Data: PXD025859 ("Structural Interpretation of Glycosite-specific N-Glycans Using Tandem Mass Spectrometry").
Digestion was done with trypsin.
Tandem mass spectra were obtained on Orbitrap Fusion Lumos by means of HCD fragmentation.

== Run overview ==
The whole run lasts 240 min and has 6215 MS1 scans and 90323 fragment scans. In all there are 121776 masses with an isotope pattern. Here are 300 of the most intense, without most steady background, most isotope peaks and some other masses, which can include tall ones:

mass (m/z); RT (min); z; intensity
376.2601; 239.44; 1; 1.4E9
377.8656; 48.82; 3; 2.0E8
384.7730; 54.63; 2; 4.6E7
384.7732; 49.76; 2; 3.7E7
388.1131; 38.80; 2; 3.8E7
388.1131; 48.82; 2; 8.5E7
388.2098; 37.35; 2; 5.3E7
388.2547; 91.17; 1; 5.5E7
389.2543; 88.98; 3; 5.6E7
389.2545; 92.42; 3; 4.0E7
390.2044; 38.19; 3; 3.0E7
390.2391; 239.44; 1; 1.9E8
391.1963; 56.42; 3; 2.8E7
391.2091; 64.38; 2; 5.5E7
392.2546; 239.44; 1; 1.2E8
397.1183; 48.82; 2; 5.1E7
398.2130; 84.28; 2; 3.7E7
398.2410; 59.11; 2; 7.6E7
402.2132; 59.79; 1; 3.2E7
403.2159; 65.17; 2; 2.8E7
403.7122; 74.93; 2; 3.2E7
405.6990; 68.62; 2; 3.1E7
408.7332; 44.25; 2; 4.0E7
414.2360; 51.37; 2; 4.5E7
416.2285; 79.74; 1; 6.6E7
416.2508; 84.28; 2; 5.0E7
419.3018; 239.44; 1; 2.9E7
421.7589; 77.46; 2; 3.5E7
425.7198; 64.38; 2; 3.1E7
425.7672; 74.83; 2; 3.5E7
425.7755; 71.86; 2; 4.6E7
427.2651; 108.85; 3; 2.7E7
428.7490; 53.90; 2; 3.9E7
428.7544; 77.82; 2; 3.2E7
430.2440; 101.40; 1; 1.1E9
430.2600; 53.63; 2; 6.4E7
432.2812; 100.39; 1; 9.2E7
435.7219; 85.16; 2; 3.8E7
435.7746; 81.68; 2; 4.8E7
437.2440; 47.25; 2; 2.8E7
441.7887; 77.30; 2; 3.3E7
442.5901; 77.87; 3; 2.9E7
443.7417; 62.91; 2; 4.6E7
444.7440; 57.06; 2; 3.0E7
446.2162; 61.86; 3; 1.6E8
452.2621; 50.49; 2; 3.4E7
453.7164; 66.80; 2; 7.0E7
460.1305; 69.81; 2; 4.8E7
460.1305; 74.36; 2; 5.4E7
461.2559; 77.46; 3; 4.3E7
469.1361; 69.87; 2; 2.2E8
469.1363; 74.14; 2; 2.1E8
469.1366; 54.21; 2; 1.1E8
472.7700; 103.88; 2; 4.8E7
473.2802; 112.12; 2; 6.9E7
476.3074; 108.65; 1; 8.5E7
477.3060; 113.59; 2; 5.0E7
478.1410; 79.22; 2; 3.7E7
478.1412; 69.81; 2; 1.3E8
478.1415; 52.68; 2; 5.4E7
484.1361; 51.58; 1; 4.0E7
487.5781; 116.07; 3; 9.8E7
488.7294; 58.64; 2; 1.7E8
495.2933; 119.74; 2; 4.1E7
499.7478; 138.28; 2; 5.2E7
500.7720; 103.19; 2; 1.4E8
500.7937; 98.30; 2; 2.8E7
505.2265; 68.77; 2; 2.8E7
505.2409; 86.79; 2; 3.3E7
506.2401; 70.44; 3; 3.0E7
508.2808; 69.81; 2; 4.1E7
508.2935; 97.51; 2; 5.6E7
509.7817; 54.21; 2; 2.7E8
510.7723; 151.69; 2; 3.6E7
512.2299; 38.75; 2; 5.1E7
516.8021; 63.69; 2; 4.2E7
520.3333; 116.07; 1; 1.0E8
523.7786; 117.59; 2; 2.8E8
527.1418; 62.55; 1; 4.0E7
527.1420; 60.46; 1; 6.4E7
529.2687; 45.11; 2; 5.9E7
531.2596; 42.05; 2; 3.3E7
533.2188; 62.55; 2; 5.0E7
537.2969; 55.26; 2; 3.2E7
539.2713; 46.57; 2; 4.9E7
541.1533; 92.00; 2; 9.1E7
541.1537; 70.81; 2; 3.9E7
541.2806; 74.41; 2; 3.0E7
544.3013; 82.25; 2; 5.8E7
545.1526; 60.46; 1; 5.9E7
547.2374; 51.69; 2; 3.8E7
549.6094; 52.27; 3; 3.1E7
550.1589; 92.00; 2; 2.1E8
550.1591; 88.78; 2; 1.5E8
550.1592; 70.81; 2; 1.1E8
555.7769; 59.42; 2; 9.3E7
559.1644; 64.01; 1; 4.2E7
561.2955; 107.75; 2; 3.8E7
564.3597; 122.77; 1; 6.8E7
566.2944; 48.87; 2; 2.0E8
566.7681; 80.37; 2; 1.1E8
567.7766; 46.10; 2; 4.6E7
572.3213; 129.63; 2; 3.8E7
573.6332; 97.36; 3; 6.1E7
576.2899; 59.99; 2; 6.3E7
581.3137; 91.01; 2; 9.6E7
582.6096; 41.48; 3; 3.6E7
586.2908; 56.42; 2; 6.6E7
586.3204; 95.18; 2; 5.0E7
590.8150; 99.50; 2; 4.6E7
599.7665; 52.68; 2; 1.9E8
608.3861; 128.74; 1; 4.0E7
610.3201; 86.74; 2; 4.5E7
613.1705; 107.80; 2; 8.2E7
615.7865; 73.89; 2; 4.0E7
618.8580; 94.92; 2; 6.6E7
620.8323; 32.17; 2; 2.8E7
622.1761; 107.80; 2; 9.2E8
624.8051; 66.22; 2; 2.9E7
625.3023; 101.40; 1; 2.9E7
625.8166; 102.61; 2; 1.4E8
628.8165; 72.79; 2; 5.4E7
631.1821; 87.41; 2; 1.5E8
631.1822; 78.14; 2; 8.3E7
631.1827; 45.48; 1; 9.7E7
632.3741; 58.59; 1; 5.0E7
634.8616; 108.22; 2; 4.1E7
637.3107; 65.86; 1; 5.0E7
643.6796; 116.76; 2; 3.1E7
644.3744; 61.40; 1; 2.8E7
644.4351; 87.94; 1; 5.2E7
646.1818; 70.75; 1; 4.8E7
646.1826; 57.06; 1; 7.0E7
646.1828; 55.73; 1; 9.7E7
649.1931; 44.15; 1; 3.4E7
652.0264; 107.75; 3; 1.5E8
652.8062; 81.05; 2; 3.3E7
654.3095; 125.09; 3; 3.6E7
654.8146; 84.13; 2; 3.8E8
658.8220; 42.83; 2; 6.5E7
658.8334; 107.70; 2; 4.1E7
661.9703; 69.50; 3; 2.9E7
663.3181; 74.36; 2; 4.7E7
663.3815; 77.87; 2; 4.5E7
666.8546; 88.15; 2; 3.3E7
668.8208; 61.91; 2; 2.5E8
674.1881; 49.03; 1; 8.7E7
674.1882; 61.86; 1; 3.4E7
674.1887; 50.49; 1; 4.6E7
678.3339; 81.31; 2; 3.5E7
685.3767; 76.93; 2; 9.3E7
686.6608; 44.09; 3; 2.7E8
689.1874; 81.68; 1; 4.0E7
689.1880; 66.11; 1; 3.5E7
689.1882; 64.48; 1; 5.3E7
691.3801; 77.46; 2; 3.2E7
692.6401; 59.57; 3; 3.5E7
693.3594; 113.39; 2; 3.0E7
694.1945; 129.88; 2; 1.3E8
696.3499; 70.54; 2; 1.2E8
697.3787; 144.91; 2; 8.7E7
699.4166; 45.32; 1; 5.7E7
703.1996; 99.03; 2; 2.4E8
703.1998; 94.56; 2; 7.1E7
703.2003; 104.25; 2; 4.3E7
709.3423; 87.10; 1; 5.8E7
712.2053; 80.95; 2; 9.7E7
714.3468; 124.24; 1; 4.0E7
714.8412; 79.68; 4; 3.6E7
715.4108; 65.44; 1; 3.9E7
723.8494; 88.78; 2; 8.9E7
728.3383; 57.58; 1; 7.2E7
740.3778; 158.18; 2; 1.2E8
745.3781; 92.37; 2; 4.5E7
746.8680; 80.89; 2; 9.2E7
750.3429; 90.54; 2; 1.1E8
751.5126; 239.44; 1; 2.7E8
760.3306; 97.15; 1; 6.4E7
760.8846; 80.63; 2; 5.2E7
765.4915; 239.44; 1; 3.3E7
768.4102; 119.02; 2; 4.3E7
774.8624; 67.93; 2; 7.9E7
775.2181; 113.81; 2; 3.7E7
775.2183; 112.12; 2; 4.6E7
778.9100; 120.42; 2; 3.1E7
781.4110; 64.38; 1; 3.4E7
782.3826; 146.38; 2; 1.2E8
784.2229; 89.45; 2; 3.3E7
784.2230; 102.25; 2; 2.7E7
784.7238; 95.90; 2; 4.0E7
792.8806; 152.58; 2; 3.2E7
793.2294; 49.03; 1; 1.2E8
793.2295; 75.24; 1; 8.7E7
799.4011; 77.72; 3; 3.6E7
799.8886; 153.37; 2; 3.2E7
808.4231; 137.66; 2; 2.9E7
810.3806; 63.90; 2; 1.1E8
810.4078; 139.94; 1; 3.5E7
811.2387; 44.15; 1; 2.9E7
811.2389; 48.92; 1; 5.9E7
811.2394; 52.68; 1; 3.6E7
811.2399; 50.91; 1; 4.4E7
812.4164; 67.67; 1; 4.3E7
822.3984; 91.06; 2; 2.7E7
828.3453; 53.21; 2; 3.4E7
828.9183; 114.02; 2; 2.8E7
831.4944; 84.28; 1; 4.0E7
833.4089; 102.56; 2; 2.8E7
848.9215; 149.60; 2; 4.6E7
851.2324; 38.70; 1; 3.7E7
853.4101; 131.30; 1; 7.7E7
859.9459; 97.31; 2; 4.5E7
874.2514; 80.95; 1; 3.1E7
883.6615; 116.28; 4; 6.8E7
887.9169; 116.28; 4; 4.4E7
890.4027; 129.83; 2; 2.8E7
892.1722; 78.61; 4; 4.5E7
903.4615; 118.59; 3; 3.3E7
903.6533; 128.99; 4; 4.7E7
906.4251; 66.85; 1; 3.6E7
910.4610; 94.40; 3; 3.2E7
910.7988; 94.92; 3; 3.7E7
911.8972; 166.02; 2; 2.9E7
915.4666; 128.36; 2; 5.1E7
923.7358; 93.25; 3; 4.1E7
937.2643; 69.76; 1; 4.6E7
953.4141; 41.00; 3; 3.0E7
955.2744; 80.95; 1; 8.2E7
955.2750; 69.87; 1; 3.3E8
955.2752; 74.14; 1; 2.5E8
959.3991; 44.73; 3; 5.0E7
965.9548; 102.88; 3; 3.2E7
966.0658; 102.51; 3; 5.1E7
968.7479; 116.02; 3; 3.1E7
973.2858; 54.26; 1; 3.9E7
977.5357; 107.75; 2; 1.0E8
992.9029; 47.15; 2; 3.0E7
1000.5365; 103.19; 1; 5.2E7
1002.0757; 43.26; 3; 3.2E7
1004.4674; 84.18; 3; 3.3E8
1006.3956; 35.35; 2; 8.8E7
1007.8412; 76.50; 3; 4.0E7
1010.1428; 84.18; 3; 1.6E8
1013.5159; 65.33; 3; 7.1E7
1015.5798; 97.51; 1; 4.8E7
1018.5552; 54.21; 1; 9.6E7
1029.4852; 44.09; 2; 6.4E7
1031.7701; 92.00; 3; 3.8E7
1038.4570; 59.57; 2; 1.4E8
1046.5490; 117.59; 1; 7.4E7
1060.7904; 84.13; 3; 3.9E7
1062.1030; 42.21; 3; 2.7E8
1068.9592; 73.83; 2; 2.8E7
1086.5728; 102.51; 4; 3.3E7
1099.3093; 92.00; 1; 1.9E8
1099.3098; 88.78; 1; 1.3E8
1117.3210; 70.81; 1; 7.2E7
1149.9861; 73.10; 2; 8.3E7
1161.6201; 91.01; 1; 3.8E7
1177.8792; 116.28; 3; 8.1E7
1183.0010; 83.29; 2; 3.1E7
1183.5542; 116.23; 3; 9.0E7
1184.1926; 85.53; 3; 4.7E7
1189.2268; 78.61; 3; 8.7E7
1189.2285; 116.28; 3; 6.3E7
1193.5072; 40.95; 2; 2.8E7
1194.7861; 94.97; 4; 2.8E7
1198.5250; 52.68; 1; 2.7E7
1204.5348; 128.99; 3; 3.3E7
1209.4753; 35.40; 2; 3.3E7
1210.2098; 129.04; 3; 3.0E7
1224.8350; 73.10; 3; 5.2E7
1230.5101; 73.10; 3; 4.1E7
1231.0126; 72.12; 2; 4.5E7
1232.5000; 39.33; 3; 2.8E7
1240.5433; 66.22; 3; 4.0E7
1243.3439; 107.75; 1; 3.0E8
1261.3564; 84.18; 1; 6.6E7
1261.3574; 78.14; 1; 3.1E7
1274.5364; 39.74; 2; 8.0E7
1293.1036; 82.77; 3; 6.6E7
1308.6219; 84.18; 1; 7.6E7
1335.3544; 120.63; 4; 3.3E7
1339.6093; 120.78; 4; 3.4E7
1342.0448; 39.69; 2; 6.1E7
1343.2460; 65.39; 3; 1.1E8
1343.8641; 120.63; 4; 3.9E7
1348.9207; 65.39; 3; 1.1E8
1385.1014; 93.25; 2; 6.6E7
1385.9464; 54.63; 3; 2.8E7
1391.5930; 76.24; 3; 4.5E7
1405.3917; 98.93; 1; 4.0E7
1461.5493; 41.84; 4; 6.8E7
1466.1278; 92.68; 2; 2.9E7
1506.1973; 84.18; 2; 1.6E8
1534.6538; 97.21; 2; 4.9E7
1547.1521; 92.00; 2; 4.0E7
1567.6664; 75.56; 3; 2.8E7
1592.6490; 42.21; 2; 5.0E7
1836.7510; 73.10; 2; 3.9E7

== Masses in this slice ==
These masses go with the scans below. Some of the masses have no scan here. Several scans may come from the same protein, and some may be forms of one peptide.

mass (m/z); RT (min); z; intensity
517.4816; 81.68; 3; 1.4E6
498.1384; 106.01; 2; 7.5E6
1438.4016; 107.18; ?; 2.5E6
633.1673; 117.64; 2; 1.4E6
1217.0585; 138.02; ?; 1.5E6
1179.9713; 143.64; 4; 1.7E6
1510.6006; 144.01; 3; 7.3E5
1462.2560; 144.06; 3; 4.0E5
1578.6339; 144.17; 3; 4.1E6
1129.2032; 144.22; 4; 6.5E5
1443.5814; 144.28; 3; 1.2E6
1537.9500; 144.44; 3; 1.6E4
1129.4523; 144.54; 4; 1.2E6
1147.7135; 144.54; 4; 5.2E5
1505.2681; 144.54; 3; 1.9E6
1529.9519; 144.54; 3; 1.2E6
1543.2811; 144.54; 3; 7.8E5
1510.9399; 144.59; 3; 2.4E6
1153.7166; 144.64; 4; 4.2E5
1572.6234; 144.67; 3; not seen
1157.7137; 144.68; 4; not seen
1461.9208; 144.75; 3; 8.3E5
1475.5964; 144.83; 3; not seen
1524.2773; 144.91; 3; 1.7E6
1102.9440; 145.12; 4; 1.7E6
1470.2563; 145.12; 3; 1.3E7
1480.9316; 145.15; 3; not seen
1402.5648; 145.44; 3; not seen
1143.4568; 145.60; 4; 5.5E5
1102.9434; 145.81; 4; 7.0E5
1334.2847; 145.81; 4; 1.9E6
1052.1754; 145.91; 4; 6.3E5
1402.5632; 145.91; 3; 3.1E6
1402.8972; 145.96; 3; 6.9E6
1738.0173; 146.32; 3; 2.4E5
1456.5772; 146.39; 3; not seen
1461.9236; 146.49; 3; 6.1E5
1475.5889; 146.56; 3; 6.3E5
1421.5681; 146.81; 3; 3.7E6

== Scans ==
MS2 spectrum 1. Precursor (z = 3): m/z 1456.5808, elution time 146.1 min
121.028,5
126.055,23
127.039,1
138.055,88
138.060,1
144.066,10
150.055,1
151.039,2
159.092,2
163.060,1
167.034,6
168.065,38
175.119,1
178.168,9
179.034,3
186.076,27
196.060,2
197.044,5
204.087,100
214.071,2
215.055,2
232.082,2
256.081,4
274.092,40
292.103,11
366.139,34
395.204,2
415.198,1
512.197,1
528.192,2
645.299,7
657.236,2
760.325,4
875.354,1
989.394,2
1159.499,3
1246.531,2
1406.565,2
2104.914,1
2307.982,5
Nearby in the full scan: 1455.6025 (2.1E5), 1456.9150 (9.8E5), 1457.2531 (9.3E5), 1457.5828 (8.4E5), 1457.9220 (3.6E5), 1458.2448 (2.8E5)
Peak annotations: y(1) = 175.119, y(3) = 395.204, y(5) = 645.299, y(6) = 760.325, y(7) = 875.354, y(8) = 989.394, y(10) = 1159.499, y(11) = 1246.531, y(12) = 1406.565, b(3) = 415.198, HexNAc fragment = 138.055, HexNAc fragment = 144.066, HexNAc-2H2O = 168.065, HexNAc-H2O = 186.076, HexNAc = 204.087, NeuAc-H2O = 274.092, NeuAc = 292.103, HexHexNAc = 366.139, HexHexNAcFuc = 512.197, Hex2HexNAc = 528.192, HexHexNAcNeuAc = 657.236, Y0 = 2104.914, Y1 = 2307.982, imm(W) = 159.092
Leading candidate: LDWLGN[Glycan:HexNAc5Hex5Fuc1NeuAc1]C[Carbamidomethyl]SGLNDDSYGYR
Probability: 90%
Protein: Sodium/potassium-transporting ATPase subunit beta-1 (Atp1b1, P14094)

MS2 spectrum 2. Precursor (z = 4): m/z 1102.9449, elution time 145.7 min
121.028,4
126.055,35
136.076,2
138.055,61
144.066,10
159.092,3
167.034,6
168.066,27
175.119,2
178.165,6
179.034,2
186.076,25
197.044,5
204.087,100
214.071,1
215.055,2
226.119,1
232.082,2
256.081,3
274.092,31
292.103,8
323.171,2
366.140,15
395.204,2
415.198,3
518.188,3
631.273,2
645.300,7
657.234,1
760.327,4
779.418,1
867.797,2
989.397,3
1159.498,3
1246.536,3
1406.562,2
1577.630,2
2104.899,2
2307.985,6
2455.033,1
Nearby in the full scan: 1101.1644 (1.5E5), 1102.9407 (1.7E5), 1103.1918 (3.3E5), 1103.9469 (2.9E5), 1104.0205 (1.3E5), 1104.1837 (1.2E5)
Peak annotations: y(1) = 175.119, y(3) = 395.204, y(5) = 645.300, y(6) = 760.327, y(8) = 989.397, y(10) = 1159.498, y(11) = 1246.536, y(12) = 1406.562, y(14) = 1577.630, b(3) = 415.198, HexNAc fragment = 138.055, HexNAc fragment = 144.066, HexNAc-2H2O = 168.066, HexNAc-H2O = 186.076, HexNAc = 204.087, NeuAc-H2O = 274.092, NeuAc = 292.103, HexHexNAc = 366.140, HexHexNAcNeuAc = 657.234, Y0 = 2104.899, Y1 = 2307.985, imm(Y) = 136.076, imm(W) = 159.092
Leading candidate: LDWLGNC[Carbamidomethyl]SGLNDDSYGYR, glycosylated (about 2304 Da of glycan, composition uncertain)
Probability: 90%
Protein: Sodium/potassium-transporting ATPase subunit beta-1 (Atp1b1, P14094)

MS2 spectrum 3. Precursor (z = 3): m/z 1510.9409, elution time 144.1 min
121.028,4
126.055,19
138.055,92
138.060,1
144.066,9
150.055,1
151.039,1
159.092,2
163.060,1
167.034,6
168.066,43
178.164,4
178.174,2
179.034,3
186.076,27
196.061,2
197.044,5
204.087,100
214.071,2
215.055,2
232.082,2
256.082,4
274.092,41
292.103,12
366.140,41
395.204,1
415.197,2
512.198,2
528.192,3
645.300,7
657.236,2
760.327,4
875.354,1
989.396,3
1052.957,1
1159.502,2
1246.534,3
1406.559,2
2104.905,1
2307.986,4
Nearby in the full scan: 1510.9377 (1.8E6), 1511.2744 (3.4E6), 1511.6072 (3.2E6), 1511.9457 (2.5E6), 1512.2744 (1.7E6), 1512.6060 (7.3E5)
Peak annotations: y(3) = 395.204, y(5) = 645.300, y(6) = 760.327, y(7) = 875.354, y(8) = 989.396, y(10) = 1159.502, y(11) = 1246.534, y(12) = 1406.559, b(3) = 415.197, HexNAc fragment = 138.055, HexNAc fragment = 144.066, HexNAc-2H2O = 168.066, HexNAc-H2O = 186.076, HexNAc = 204.087, HexHexNAc = 366.140, HexHexNAcFuc = 512.198, Hex2HexNAc = 528.192, Y0²⁺ = 1052.957, Y0 = 2104.905, Y1 = 2307.986, imm(W) = 159.092
Leading candidate: LDWLGNC[Carbamidomethyl]SGLNDDSYGYR plus an N-glycan near 2426 Da; its composition is open
Probability: 90%
Protein: Sodium/potassium-transporting ATPase subunit beta-1 (Atp1b1, P14094)

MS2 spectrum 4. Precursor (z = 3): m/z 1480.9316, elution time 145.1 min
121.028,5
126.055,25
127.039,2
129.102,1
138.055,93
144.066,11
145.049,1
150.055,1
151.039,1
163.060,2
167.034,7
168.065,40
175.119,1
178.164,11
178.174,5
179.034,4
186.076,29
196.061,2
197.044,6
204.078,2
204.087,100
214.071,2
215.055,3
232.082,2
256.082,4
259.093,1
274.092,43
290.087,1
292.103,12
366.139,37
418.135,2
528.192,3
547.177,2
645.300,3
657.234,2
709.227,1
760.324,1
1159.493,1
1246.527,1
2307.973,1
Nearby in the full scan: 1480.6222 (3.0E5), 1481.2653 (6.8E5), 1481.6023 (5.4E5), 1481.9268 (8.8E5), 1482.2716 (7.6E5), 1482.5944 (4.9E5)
Peak annotations: no ion series assigned
Leading candidate: no peptide assigned

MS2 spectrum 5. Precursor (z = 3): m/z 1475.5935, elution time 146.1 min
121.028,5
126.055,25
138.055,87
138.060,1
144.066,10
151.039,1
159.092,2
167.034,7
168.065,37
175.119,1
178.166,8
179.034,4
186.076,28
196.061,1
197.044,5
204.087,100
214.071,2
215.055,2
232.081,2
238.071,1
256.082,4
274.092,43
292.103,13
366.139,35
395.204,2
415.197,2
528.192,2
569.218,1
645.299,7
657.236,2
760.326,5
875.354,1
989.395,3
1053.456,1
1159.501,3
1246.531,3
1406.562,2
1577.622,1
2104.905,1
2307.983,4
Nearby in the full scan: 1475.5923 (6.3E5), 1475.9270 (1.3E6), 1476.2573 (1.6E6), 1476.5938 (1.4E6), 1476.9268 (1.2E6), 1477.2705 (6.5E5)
Peak annotations: y(1) = 175.119, y(3) = 395.204, y(5) = 645.299, y(6) = 760.326, y(7) = 875.354, y(8) = 989.395, y(10) = 1159.501, y(11) = 1246.531, y(12) = 1406.562, y(14) = 1577.622, b(3) = 415.197, HexNAc fragment = 138.055, HexNAc fragment = 144.066, HexNAc-2H2O = 168.065, HexNAc-H2O = 186.076, HexNAc = 204.087, NeuAc-H2O = 274.092, NeuAc = 292.103, HexHexNAc = 366.139, Hex2HexNAc = 528.192, HexHexNAcNeuAc = 657.236, Y0 = 2104.905, Y1 = 2307.983, imm(W) = 159.092
Leading candidate: LDWLGN[Glycan:HexNAc6Hex5NeuAc1]C[Carbamidomethyl]SGLNDDSYGYR
Probability: 90%
Protein: Sodium/potassium-transporting ATPase subunit beta-1 (Atp1b1, P14094)

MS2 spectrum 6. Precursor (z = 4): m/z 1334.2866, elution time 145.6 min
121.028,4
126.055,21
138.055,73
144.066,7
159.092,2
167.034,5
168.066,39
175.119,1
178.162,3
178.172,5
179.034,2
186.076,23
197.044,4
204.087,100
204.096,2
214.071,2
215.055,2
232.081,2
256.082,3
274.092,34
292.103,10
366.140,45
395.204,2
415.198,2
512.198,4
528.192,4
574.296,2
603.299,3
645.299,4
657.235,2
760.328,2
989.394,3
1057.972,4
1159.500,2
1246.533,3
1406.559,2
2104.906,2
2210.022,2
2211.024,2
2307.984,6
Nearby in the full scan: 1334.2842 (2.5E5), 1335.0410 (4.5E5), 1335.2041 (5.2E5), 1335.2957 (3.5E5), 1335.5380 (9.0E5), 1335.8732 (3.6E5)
Peak annotations: y(1) = 175.119, y(3) = 395.204, y(5) = 645.299, y(6) = 760.328, y(8) = 989.394, y(10) = 1159.500, y(11) = 1246.533, y(12) = 1406.559, b(3) = 415.198, HexNAc fragment = 138.055, HexNAc fragment = 144.066, HexNAc-2H2O = 168.066, HexNAc-H2O = 186.076, HexNAc = 204.087, NeuAc-H2O = 274.092, NeuAc = 292.103, HexHexNAc = 366.140, HexHexNAcFuc = 512.198, Hex2HexNAc = 528.192, HexHexNAcNeuAc = 657.235, Y0 = 2104.906, Y1 = 2307.984, imm(W) = 159.092
Leading candidate: LDWLGNC[Carbamidomethyl]SGLNDDSYGYR carrying about 3227 Da of N-glycan of unsettled composition, taking the precursor as the M+2 isotope peak
Probability: 90%
Protein: Sodium/potassium-transporting ATPase subunit beta-1 (Atp1b1, P14094)

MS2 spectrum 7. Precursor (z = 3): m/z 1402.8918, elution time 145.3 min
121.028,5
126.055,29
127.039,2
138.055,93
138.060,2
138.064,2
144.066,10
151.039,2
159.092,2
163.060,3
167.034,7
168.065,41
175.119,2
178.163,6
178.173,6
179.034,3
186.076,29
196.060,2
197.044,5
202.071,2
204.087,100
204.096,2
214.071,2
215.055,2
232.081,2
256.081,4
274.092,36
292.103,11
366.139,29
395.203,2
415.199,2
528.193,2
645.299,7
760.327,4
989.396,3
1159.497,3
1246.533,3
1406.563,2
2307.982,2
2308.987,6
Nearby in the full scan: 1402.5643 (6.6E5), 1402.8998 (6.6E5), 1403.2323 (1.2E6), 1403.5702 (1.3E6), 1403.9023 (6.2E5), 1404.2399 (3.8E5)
Peak annotations: no ion series assigned
Leading candidate: unassigned

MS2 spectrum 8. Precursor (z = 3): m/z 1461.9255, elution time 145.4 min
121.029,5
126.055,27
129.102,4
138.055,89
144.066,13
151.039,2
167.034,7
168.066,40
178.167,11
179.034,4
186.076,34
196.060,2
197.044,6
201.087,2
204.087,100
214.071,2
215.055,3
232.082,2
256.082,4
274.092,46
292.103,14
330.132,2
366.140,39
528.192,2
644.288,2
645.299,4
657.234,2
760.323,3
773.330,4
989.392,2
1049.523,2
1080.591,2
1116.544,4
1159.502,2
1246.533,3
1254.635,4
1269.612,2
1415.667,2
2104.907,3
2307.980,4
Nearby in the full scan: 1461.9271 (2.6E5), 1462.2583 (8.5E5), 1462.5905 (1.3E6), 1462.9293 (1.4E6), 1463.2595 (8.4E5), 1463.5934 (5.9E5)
Peak annotations: y(5) = 645.299, y(6) = 760.323, y(8) = 989.392, y(10) = 1159.502, y(11) = 1246.533, HexNAc fragment = 138.055, HexNAc fragment = 144.066, HexNAc-2H2O = 168.066, HexNAc-H2O = 186.076, HexNAc = 204.087, NeuAc-H2O = 274.092, NeuAc = 292.103, HexHexNAc = 366.140, Hex2HexNAc = 528.192, HexHexNAcNeuAc = 657.234, Y0 = 2104.907, Y1 = 2307.980
Leading candidate: LDWLGNC[Carbamidomethyl]SGLNDDSYGYR carrying about 2279 Da of N-glycan of unsettled composition
Probability: 90%
Protein: Sodium/potassium-transporting ATPase subunit beta-1 (Atp1b1, P14094)

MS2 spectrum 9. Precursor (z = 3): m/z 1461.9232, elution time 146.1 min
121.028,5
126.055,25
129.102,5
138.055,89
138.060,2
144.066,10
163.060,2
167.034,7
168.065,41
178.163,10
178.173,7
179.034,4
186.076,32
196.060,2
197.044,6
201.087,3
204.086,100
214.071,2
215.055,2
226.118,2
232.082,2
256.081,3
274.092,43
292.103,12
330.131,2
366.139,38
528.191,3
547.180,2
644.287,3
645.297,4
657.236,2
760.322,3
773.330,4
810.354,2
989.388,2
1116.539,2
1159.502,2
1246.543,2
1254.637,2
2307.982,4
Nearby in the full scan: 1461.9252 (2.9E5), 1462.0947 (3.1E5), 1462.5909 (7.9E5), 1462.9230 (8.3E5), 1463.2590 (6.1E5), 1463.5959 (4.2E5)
Peak annotations: no ion series assigned
Leading candidate: no reliable match

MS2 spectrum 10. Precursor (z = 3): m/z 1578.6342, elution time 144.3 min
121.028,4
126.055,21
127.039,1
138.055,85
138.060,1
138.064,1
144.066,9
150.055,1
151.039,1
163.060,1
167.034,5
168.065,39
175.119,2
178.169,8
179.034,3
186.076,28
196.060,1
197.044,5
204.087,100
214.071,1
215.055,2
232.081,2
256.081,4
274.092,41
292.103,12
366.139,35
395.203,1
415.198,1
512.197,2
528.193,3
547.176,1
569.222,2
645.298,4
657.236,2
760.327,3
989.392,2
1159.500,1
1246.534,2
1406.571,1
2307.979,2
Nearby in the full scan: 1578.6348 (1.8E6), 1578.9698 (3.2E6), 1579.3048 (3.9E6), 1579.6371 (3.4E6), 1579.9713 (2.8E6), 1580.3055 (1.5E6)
Peak annotations: no ion series assigned
Leading candidate: not identified

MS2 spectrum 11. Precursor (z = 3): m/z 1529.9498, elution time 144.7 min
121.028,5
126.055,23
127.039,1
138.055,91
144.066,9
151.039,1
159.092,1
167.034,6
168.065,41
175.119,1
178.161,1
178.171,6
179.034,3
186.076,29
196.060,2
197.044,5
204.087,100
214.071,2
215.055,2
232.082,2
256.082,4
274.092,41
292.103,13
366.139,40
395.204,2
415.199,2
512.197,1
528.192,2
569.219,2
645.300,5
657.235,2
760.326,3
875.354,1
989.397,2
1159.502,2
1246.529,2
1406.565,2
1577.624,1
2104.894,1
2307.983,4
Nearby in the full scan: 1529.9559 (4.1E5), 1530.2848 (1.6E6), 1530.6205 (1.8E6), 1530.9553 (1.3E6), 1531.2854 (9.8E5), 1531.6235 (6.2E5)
Peak annotations: y(1) = 175.119, y(3) = 395.204, y(5) = 645.300, y(6) = 760.326, y(7) = 875.354, y(8) = 989.397, y(10) = 1159.502, y(11) = 1246.529, y(12) = 1406.565, y(14) = 1577.624, b(3) = 415.199, HexNAc fragment = 138.055, HexNAc fragment = 144.066, HexNAc-2H2O = 168.065, HexNAc-H2O = 186.076, HexNAc = 204.087, HexHexNAc = 366.139, HexHexNAcFuc = 512.197, Hex2HexNAc = 528.192, Y0 = 2104.894, Y1 = 2307.983, imm(W) = 159.092
Leading candidate: LDWLGNC[Carbamidomethyl]SGLNDDSYGYR, glycosylated (about 2483 Da of glycan, composition uncertain)
Probability: 90%
Protein: Sodium/potassium-transporting ATPase subunit beta-1 (Atp1b1, P14094)

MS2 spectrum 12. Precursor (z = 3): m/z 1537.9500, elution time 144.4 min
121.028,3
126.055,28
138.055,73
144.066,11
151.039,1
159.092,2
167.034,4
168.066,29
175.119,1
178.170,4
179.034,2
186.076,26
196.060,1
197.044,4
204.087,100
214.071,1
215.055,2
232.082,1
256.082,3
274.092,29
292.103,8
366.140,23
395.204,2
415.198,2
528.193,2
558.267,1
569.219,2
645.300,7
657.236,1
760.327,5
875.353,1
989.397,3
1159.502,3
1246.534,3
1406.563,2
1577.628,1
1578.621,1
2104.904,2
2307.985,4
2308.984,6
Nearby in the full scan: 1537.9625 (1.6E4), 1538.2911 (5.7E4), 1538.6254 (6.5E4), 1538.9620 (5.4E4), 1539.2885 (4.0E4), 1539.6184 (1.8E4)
Peak annotations: y(1) = 175.119, y(3) = 395.204, y(4) = 558.267, y(5) = 645.300, y(6) = 760.327, y(7) = 875.353, y(8) = 989.397, y(10) = 1159.502, y(11) = 1246.534, y(12) = 1406.563, y(14) = 1577.628, b(3) = 415.198, HexNAc fragment = 138.055, HexNAc fragment = 144.066, HexNAc-2H2O = 168.066, HexNAc-H2O = 186.076, HexNAc = 204.087, NeuAc-H2O = 274.092, NeuAc = 292.103, HexHexNAc = 366.140, Hex2HexNAc = 528.193, HexHexNAcNeuAc = 657.236, Y0 = 2104.904, Y1 = 2307.985, imm(W) = 159.092, y(14) 13C = 1578.621, Y1 13C = 2308.984
Leading candidate: LDWLGN[Glycan:HexNAc7Hex4Fuc1NeuAc1]C[Carbamidomethyl]SGLNDDSYGYR
Probability: 90%
Protein: Sodium/potassium-transporting ATPase subunit beta-1 (Atp1b1, P14094)

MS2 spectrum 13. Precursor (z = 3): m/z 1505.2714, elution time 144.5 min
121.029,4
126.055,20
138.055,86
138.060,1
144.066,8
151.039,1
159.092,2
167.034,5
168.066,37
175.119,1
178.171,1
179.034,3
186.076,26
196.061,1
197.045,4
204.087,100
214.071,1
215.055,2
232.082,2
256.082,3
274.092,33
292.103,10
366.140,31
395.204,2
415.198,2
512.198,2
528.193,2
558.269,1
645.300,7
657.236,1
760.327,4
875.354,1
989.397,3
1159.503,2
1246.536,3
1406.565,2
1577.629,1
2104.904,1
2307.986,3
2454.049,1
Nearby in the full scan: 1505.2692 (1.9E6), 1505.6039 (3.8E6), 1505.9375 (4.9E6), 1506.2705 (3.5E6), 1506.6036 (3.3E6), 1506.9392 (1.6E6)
Peak annotations: y(1) = 175.119, y(3) = 395.204, y(4) = 558.269, y(5) = 645.300, y(6) = 760.327, y(7) = 875.354, y(8) = 989.397, y(10) = 1159.503, y(11) = 1246.536, y(12) = 1406.565, y(14) = 1577.629, b(3) = 415.198, HexNAc fragment = 138.055, HexNAc fragment = 144.066, HexNAc-2H2O = 168.066, HexNAc-H2O = 186.076, HexNAc = 204.087, NeuAc-H2O = 274.092, NeuAc = 292.103, HexHexNAc = 366.140, HexHexNAcFuc = 512.198, Hex2HexNAc = 528.193, HexHexNAcNeuAc = 657.236, Y0 = 2104.904, Y1 = 2307.986, Y1+Fuc = 2454.049, imm(W) = 159.092
Leading candidate: LDWLGNC[Carbamidomethyl]SGLNDDSYGYR, glycosylated (about 2409 Da of glycan, composition uncertain)
Probability: 90%
Protein: Sodium/potassium-transporting ATPase subunit beta-1 (Atp1b1, P14094)

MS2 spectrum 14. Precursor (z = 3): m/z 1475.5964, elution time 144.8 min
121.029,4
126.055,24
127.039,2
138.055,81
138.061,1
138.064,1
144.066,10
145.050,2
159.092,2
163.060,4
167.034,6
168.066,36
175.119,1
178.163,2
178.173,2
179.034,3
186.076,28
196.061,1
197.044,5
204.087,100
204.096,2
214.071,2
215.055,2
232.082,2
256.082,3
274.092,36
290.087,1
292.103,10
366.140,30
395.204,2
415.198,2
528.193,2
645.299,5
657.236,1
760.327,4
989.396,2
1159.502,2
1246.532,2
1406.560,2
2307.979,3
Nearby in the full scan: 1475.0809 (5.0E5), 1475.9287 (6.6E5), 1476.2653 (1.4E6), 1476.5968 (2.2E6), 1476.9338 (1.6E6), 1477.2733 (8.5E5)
Peak annotations: no ion series assigned
Leading candidate: unidentified

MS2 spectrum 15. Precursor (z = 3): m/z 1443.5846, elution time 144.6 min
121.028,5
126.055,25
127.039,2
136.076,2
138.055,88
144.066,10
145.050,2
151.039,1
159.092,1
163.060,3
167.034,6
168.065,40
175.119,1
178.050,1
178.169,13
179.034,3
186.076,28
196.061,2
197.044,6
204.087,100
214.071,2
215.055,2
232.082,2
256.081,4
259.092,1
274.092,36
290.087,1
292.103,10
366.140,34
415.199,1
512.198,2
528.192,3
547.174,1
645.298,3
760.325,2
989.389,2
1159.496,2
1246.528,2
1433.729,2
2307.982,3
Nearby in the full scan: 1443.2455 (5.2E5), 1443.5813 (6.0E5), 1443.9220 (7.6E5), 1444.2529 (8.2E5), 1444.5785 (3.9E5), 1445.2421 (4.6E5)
Peak annotations: no ion series assigned
Leading candidate: no peptide assigned

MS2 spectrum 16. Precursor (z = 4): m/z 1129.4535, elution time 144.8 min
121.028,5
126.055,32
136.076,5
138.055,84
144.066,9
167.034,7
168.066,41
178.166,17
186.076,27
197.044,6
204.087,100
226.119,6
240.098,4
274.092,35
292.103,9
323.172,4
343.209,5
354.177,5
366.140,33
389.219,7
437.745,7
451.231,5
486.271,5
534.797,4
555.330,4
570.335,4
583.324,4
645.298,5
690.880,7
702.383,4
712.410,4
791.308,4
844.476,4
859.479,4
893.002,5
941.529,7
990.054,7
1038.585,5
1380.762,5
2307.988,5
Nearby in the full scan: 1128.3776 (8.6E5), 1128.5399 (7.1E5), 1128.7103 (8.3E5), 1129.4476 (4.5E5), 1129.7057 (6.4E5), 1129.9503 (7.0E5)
Peak annotations: no ion series assigned
Leading candidate: unassigned

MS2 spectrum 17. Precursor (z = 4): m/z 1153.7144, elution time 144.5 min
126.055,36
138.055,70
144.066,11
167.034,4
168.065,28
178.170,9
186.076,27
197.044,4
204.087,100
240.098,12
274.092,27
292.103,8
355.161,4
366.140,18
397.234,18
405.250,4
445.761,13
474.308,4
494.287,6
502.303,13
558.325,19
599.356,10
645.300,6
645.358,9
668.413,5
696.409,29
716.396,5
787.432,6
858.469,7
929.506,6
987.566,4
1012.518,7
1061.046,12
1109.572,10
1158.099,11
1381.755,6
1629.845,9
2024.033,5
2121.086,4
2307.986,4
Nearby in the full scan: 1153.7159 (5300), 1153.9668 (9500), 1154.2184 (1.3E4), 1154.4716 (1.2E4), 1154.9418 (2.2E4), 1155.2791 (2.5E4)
Peak annotations: no ion series assigned
Leading candidate: not identified

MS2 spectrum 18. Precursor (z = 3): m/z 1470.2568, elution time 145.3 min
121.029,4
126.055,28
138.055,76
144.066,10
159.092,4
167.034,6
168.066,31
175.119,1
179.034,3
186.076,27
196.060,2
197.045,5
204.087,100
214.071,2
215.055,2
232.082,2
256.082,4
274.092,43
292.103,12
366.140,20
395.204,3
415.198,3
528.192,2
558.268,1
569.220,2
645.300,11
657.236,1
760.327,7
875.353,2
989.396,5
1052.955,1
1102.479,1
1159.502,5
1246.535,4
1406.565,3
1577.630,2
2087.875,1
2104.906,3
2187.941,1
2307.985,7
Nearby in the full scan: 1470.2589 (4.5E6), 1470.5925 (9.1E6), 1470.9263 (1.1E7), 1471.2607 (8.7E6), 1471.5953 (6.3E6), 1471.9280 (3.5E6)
Peak annotations: y(1) = 175.119, y(3) = 395.204, y(4) = 558.268, y(5) = 645.300, y(6) = 760.327, y(7) = 875.353, y(8) = 989.396, y(9) = 1102.479, y(10) = 1159.502, y(11) = 1246.535, y(12) = 1406.565, y(14) = 1577.630, b(3) = 415.198, HexNAc fragment = 138.055, HexNAc fragment = 144.066, HexNAc-2H2O = 168.066, HexNAc-H2O = 186.076, HexNAc = 204.087, NeuAc-H2O = 274.092, NeuAc = 292.103, HexHexNAc = 366.140, Hex2HexNAc = 528.192, HexHexNAcNeuAc = 657.236, Y0²⁺ = 1052.955, Y0 = 2104.906, Y1 = 2307.985, imm(W) = 159.092
Leading candidate: LDWLGNC[Carbamidomethyl]SGLNDDSYGYR with an N-glycan of about 2304 Da, composition not settled
Probability: 90%
Protein: Sodium/potassium-transporting ATPase subunit beta-1 (Atp1b1, P14094)

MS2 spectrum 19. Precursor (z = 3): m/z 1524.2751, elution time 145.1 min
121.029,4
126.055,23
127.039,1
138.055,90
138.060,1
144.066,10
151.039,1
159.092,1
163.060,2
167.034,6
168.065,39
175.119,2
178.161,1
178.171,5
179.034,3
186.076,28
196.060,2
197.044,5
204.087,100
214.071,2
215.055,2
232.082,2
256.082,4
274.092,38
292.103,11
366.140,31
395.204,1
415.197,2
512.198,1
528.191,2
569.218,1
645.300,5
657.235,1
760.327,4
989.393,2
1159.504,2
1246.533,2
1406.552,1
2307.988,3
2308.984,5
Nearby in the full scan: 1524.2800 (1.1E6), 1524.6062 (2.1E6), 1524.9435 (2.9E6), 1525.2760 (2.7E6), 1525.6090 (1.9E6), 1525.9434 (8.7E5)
Peak annotations: no ion series assigned
Leading candidate: no confident match

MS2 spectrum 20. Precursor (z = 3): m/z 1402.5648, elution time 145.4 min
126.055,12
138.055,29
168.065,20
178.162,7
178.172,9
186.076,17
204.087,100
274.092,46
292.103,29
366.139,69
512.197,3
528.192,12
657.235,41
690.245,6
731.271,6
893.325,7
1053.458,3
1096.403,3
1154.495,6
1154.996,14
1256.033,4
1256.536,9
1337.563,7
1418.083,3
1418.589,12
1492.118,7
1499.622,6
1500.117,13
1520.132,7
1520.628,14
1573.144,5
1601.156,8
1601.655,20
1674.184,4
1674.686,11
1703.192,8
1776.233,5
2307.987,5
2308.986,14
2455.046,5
Peak annotations: no ion series assigned
Leading candidate: not identified

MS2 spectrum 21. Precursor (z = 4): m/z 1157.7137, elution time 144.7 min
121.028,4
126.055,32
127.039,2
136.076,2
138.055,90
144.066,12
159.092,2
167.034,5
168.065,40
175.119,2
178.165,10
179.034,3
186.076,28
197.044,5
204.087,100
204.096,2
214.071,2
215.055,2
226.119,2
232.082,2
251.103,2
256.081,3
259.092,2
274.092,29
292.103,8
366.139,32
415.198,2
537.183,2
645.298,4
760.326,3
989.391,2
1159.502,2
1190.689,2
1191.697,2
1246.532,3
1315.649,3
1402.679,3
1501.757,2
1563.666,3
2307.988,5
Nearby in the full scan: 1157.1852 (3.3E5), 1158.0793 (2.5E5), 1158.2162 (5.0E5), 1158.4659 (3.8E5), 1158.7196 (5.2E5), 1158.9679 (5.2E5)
Peak annotations: no ion series assigned
Leading candidate: unidentified

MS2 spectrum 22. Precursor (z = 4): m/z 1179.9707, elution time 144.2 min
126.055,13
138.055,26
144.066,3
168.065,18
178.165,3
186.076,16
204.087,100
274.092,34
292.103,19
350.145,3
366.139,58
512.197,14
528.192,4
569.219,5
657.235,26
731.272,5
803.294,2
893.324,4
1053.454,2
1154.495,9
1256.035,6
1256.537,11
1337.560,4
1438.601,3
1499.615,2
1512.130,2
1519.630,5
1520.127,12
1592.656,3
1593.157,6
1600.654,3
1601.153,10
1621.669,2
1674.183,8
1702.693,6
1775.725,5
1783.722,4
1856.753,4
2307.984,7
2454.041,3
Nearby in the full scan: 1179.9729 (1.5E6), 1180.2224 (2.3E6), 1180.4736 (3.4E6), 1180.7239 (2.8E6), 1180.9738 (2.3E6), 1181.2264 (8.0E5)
Peak annotations: no ion series assigned
Leading candidate: not identified

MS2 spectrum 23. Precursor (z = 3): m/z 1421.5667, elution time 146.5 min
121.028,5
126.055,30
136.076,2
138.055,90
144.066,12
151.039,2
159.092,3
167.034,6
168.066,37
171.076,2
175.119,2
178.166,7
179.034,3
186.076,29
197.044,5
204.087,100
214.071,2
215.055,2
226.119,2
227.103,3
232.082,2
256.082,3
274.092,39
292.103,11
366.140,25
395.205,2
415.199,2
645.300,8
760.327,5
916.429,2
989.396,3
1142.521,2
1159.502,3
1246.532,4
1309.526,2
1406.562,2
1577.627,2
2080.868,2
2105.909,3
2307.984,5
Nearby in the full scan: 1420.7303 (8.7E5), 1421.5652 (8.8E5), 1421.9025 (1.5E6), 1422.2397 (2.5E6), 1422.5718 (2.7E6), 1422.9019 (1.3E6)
Peak annotations: no ion series assigned
Leading candidate: unknown

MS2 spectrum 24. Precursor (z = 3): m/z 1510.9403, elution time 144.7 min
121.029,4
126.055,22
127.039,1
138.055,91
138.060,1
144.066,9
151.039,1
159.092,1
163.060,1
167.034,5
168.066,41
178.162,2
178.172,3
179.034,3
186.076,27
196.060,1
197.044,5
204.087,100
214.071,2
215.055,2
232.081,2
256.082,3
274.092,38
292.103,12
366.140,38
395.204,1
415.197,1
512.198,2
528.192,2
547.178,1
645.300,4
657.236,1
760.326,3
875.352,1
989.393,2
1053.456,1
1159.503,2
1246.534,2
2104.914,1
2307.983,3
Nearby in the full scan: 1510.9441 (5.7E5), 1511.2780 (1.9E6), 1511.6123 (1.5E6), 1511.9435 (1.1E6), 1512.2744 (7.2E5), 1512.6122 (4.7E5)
Peak annotations: y(3) = 395.204, y(5) = 645.300, y(6) = 760.326, y(7) = 875.352, y(8) = 989.393, y(10) = 1159.503, y(11) = 1246.534, b(3) = 415.197, HexNAc fragment = 138.055, HexNAc fragment = 144.066, HexNAc-2H2O = 168.066, HexNAc-H2O = 186.076, HexNAc = 204.087, HexHexNAc = 366.140, HexHexNAcFuc = 512.198, Hex2HexNAc = 528.192, Y0 = 2104.914, Y1 = 2307.983, imm(W) = 159.092
Leading candidate: LDWLGNC[Carbamidomethyl]SGLNDDSYGYR carrying about 2426 Da of N-glycan of unsettled composition
Probability: 90%
Protein: Sodium/potassium-transporting ATPase subunit beta-1 (Atp1b1, P14094)

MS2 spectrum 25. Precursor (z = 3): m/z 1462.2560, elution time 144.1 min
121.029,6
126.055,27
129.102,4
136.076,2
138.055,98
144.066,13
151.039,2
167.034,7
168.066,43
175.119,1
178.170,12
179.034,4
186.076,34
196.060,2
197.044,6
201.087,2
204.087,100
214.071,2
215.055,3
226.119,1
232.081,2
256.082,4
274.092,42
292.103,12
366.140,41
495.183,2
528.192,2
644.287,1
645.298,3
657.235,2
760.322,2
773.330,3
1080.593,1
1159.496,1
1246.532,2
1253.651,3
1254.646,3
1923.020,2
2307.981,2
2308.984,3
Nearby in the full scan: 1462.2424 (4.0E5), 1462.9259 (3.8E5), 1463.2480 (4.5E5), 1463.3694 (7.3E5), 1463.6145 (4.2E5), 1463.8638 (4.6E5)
Peak annotations: no ion series assigned
Leading candidate: unassigned

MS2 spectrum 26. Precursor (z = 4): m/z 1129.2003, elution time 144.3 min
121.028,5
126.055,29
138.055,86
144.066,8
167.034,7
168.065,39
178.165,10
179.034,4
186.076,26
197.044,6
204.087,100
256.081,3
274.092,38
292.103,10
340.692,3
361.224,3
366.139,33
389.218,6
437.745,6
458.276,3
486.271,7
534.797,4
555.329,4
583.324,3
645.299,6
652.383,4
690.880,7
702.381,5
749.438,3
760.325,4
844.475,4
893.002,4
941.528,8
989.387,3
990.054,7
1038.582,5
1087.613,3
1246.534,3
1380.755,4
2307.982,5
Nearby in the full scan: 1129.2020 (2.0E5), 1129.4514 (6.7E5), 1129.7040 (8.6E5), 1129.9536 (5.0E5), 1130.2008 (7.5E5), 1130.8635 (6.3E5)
Peak annotations: no ion series assigned
Leading candidate: unknown

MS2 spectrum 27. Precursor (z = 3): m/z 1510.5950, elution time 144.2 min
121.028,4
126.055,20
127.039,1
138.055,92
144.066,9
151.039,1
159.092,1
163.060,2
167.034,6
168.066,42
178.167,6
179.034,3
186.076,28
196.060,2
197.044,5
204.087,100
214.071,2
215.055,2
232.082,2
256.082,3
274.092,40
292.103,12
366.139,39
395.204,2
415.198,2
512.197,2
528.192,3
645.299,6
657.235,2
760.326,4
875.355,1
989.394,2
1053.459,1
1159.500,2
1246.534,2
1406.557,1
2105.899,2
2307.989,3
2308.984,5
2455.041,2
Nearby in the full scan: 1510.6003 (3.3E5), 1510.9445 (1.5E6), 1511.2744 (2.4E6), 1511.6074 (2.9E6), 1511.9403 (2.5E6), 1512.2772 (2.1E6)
Peak annotations: no ion series assigned
Leading candidate: unassigned

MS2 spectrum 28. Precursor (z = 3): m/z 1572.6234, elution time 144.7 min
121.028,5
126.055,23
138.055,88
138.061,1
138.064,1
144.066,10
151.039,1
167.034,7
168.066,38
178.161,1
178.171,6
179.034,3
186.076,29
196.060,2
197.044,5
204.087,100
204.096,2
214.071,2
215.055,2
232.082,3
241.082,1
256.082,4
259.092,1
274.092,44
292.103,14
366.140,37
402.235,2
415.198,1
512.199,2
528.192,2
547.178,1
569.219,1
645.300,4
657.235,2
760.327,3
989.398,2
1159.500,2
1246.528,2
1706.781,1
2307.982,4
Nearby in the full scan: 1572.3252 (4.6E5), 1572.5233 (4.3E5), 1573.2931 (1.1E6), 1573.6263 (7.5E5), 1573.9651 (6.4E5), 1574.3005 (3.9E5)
Peak annotations: no ion series assigned
Leading candidate: no peptide assigned

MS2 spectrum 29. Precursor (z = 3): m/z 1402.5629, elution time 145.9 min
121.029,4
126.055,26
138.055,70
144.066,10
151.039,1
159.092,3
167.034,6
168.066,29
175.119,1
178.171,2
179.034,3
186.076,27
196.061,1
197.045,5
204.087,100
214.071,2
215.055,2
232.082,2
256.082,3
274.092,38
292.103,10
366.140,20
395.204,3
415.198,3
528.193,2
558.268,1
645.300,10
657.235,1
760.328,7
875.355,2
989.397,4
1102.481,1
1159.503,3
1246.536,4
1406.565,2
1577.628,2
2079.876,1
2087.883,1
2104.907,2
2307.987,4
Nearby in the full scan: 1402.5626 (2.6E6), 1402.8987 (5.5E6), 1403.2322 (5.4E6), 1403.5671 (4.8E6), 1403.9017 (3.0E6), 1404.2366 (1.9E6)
Peak annotations: y(1) = 175.119, y(3) = 395.204, y(4) = 558.268, y(5) = 645.300, y(6) = 760.328, y(7) = 875.355, y(8) = 989.397, y(9) = 1102.481, y(10) = 1159.503, y(11) = 1246.536, y(12) = 1406.565, y(14) = 1577.628, b(3) = 415.198, HexNAc fragment = 138.055, HexNAc fragment = 144.066, HexNAc-2H2O = 168.066, HexNAc-H2O = 186.076, HexNAc = 204.087, NeuAc-H2O = 274.092, NeuAc = 292.103, HexHexNAc = 366.140, Hex2HexNAc = 528.193, HexHexNAcNeuAc = 657.235, Y0 = 2104.907, Y1 = 2307.987, imm(W) = 159.092
Leading candidate: LDWLGN[Glycan:HexNAc5Hex4Fuc1NeuAc1]C[Carbamidomethyl]SGLNDDSYGYR
Probability: 90%
Protein: Sodium/potassium-transporting ATPase subunit beta-1 (Atp1b1, P14094)

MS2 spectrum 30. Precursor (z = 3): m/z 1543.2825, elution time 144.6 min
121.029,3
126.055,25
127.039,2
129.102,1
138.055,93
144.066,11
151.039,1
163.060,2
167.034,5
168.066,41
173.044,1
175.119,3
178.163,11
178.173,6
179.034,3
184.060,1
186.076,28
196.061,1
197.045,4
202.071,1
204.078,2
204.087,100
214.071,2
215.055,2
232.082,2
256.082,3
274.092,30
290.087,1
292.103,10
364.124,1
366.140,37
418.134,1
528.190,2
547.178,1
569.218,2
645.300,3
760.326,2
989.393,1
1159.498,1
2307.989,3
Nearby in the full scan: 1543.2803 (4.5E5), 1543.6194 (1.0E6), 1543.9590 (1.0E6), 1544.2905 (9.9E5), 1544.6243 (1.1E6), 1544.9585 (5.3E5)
Peak annotations: no ion series assigned
Leading candidate: unknown

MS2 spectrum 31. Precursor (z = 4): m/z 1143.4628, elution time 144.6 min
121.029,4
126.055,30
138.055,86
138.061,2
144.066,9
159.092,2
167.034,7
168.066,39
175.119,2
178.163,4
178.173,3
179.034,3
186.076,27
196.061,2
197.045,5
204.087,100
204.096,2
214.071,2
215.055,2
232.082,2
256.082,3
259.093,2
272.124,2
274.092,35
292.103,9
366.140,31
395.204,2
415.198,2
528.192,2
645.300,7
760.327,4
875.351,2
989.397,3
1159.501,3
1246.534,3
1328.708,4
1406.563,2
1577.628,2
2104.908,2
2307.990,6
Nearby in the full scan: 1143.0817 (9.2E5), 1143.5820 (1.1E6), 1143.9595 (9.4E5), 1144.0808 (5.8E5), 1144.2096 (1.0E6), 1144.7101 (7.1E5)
Peak annotations: y(1) = 175.119, y(3) = 395.204, y(5) = 645.300, y(6) = 760.327, y(7) = 875.351, y(8) = 989.397, y(10) = 1159.501, y(11) = 1246.534, y(12) = 1406.563, y(14) = 1577.628, b(3) = 415.198, HexNAc fragment = 138.055, HexNAc fragment = 144.066, HexNAc-2H2O = 168.066, HexNAc-H2O = 186.076, HexNAc = 204.087, NeuAc-H2O = 274.092, NeuAc = 292.103, HexHexNAc = 366.140, Hex2HexNAc = 528.192, Y0 = 2104.908, Y1 = 2307.990, imm(W) = 159.092
Leading candidate: LDWLGNC[Carbamidomethyl]SGLNDDSYGYR carrying about 2466 Da of N-glycan of unsettled composition
Probability: 90%
Protein: Sodium/potassium-transporting ATPase subunit beta-1 (Atp1b1, P14094)

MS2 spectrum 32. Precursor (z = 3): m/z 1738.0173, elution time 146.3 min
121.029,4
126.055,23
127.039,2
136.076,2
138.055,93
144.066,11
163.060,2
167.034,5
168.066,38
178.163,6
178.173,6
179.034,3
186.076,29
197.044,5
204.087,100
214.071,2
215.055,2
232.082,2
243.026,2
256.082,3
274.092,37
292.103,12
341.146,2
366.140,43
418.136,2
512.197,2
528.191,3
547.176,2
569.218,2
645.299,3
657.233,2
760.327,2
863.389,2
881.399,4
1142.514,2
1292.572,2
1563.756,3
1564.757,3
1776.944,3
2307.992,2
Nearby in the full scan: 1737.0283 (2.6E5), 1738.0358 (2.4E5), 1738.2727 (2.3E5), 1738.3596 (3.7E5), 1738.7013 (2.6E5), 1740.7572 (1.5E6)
Peak annotations: no ion series assigned
Leading candidate: no reliable match

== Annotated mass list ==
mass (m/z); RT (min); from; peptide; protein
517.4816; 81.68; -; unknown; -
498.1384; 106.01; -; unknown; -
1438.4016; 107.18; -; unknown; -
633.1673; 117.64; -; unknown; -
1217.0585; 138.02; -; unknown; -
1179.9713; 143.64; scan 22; unknown; -
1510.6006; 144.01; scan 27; unknown; -
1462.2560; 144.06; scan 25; unknown; -
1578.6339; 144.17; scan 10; unknown; -
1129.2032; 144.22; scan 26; unknown; -
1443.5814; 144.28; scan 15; unknown; -
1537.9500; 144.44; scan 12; LDWLGN[Glycan:HexNAc7Hex4Fuc1NeuAc1]C[Carbamidomethyl]SGLNDDSYGYR; Atp1b1
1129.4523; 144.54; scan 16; unknown; -
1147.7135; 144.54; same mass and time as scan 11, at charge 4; LDWLGNC[Carbamidomethyl]SGLNDDSYGYR plus an N-glycan near 2483 Da; its composition is open; Atp1b1
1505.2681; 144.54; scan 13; LDWLGNC[Carbamidomethyl]SGLNDDSYGYR carrying about 2409 Da of N-glycan of unsettled composition; Atp1b1
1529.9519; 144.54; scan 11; LDWLGNC[Carbamidomethyl]SGLNDDSYGYR plus an N-glycan near 2483 Da; its composition is open; Atp1b1
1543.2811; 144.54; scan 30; unknown; -
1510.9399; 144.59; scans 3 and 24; LDWLGNC[Carbamidomethyl]SGLNDDSYGYR carrying about 2426 Da of N-glycan of unsettled composition; Atp1b1
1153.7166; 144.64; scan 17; unknown; -
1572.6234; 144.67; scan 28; unknown; -
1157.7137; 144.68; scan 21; unknown; -
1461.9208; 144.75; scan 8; LDWLGNC[Carbamidomethyl]SGLNDDSYGYR carrying about 2279 Da of N-glycan of unsettled composition; Atp1b1
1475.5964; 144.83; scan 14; unknown; -
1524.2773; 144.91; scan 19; unknown; -
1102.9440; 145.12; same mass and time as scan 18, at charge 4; LDWLGNC[Carbamidomethyl]SGLNDDSYGYR carrying about 2304 Da of N-glycan of unsettled composition; Atp1b1
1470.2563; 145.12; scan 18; LDWLGNC[Carbamidomethyl]SGLNDDSYGYR, glycosylated (about 2304 Da of glycan, composition uncertain); Atp1b1
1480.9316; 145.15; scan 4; unknown; -
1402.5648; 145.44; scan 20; unknown; -
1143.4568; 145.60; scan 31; LDWLGNC[Carbamidomethyl]SGLNDDSYGYR plus an N-glycan near 2466 Da; its composition is open; Atp1b1
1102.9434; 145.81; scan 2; LDWLGNC[Carbamidomethyl]SGLNDDSYGYR, glycosylated (about 2304 Da of glycan, composition uncertain); Atp1b1
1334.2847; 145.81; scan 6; LDWLGNC[Carbamidomethyl]SGLNDDSYGYR plus an N-glycan near 3227 Da; its composition is open, taking the precursor as the M+2 isotope peak; Atp1b1
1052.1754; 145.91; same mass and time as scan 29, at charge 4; LDWLGN[Glycan:HexNAc5Hex4Fuc1NeuAc1]C[Carbamidomethyl]SGLNDDSYGYR; Atp1b1
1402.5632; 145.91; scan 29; LDWLGN[Glycan:HexNAc5Hex4Fuc1NeuAc1]C[Carbamidomethyl]SGLNDDSYGYR; Atp1b1
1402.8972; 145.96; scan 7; unknown; -
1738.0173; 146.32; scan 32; unknown; -
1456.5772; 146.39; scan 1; LDWLGN[Glycan:HexNAc5Hex5Fuc1NeuAc1]C[Carbamidomethyl]SGLNDDSYGYR; Atp1b1
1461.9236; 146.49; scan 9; unknown; -
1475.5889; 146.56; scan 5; LDWLGN[Glycan:HexNAc6Hex5NeuAc1]C[Carbamidomethyl]SGLNDDSYGYR; Atp1b1
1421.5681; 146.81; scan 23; unknown; -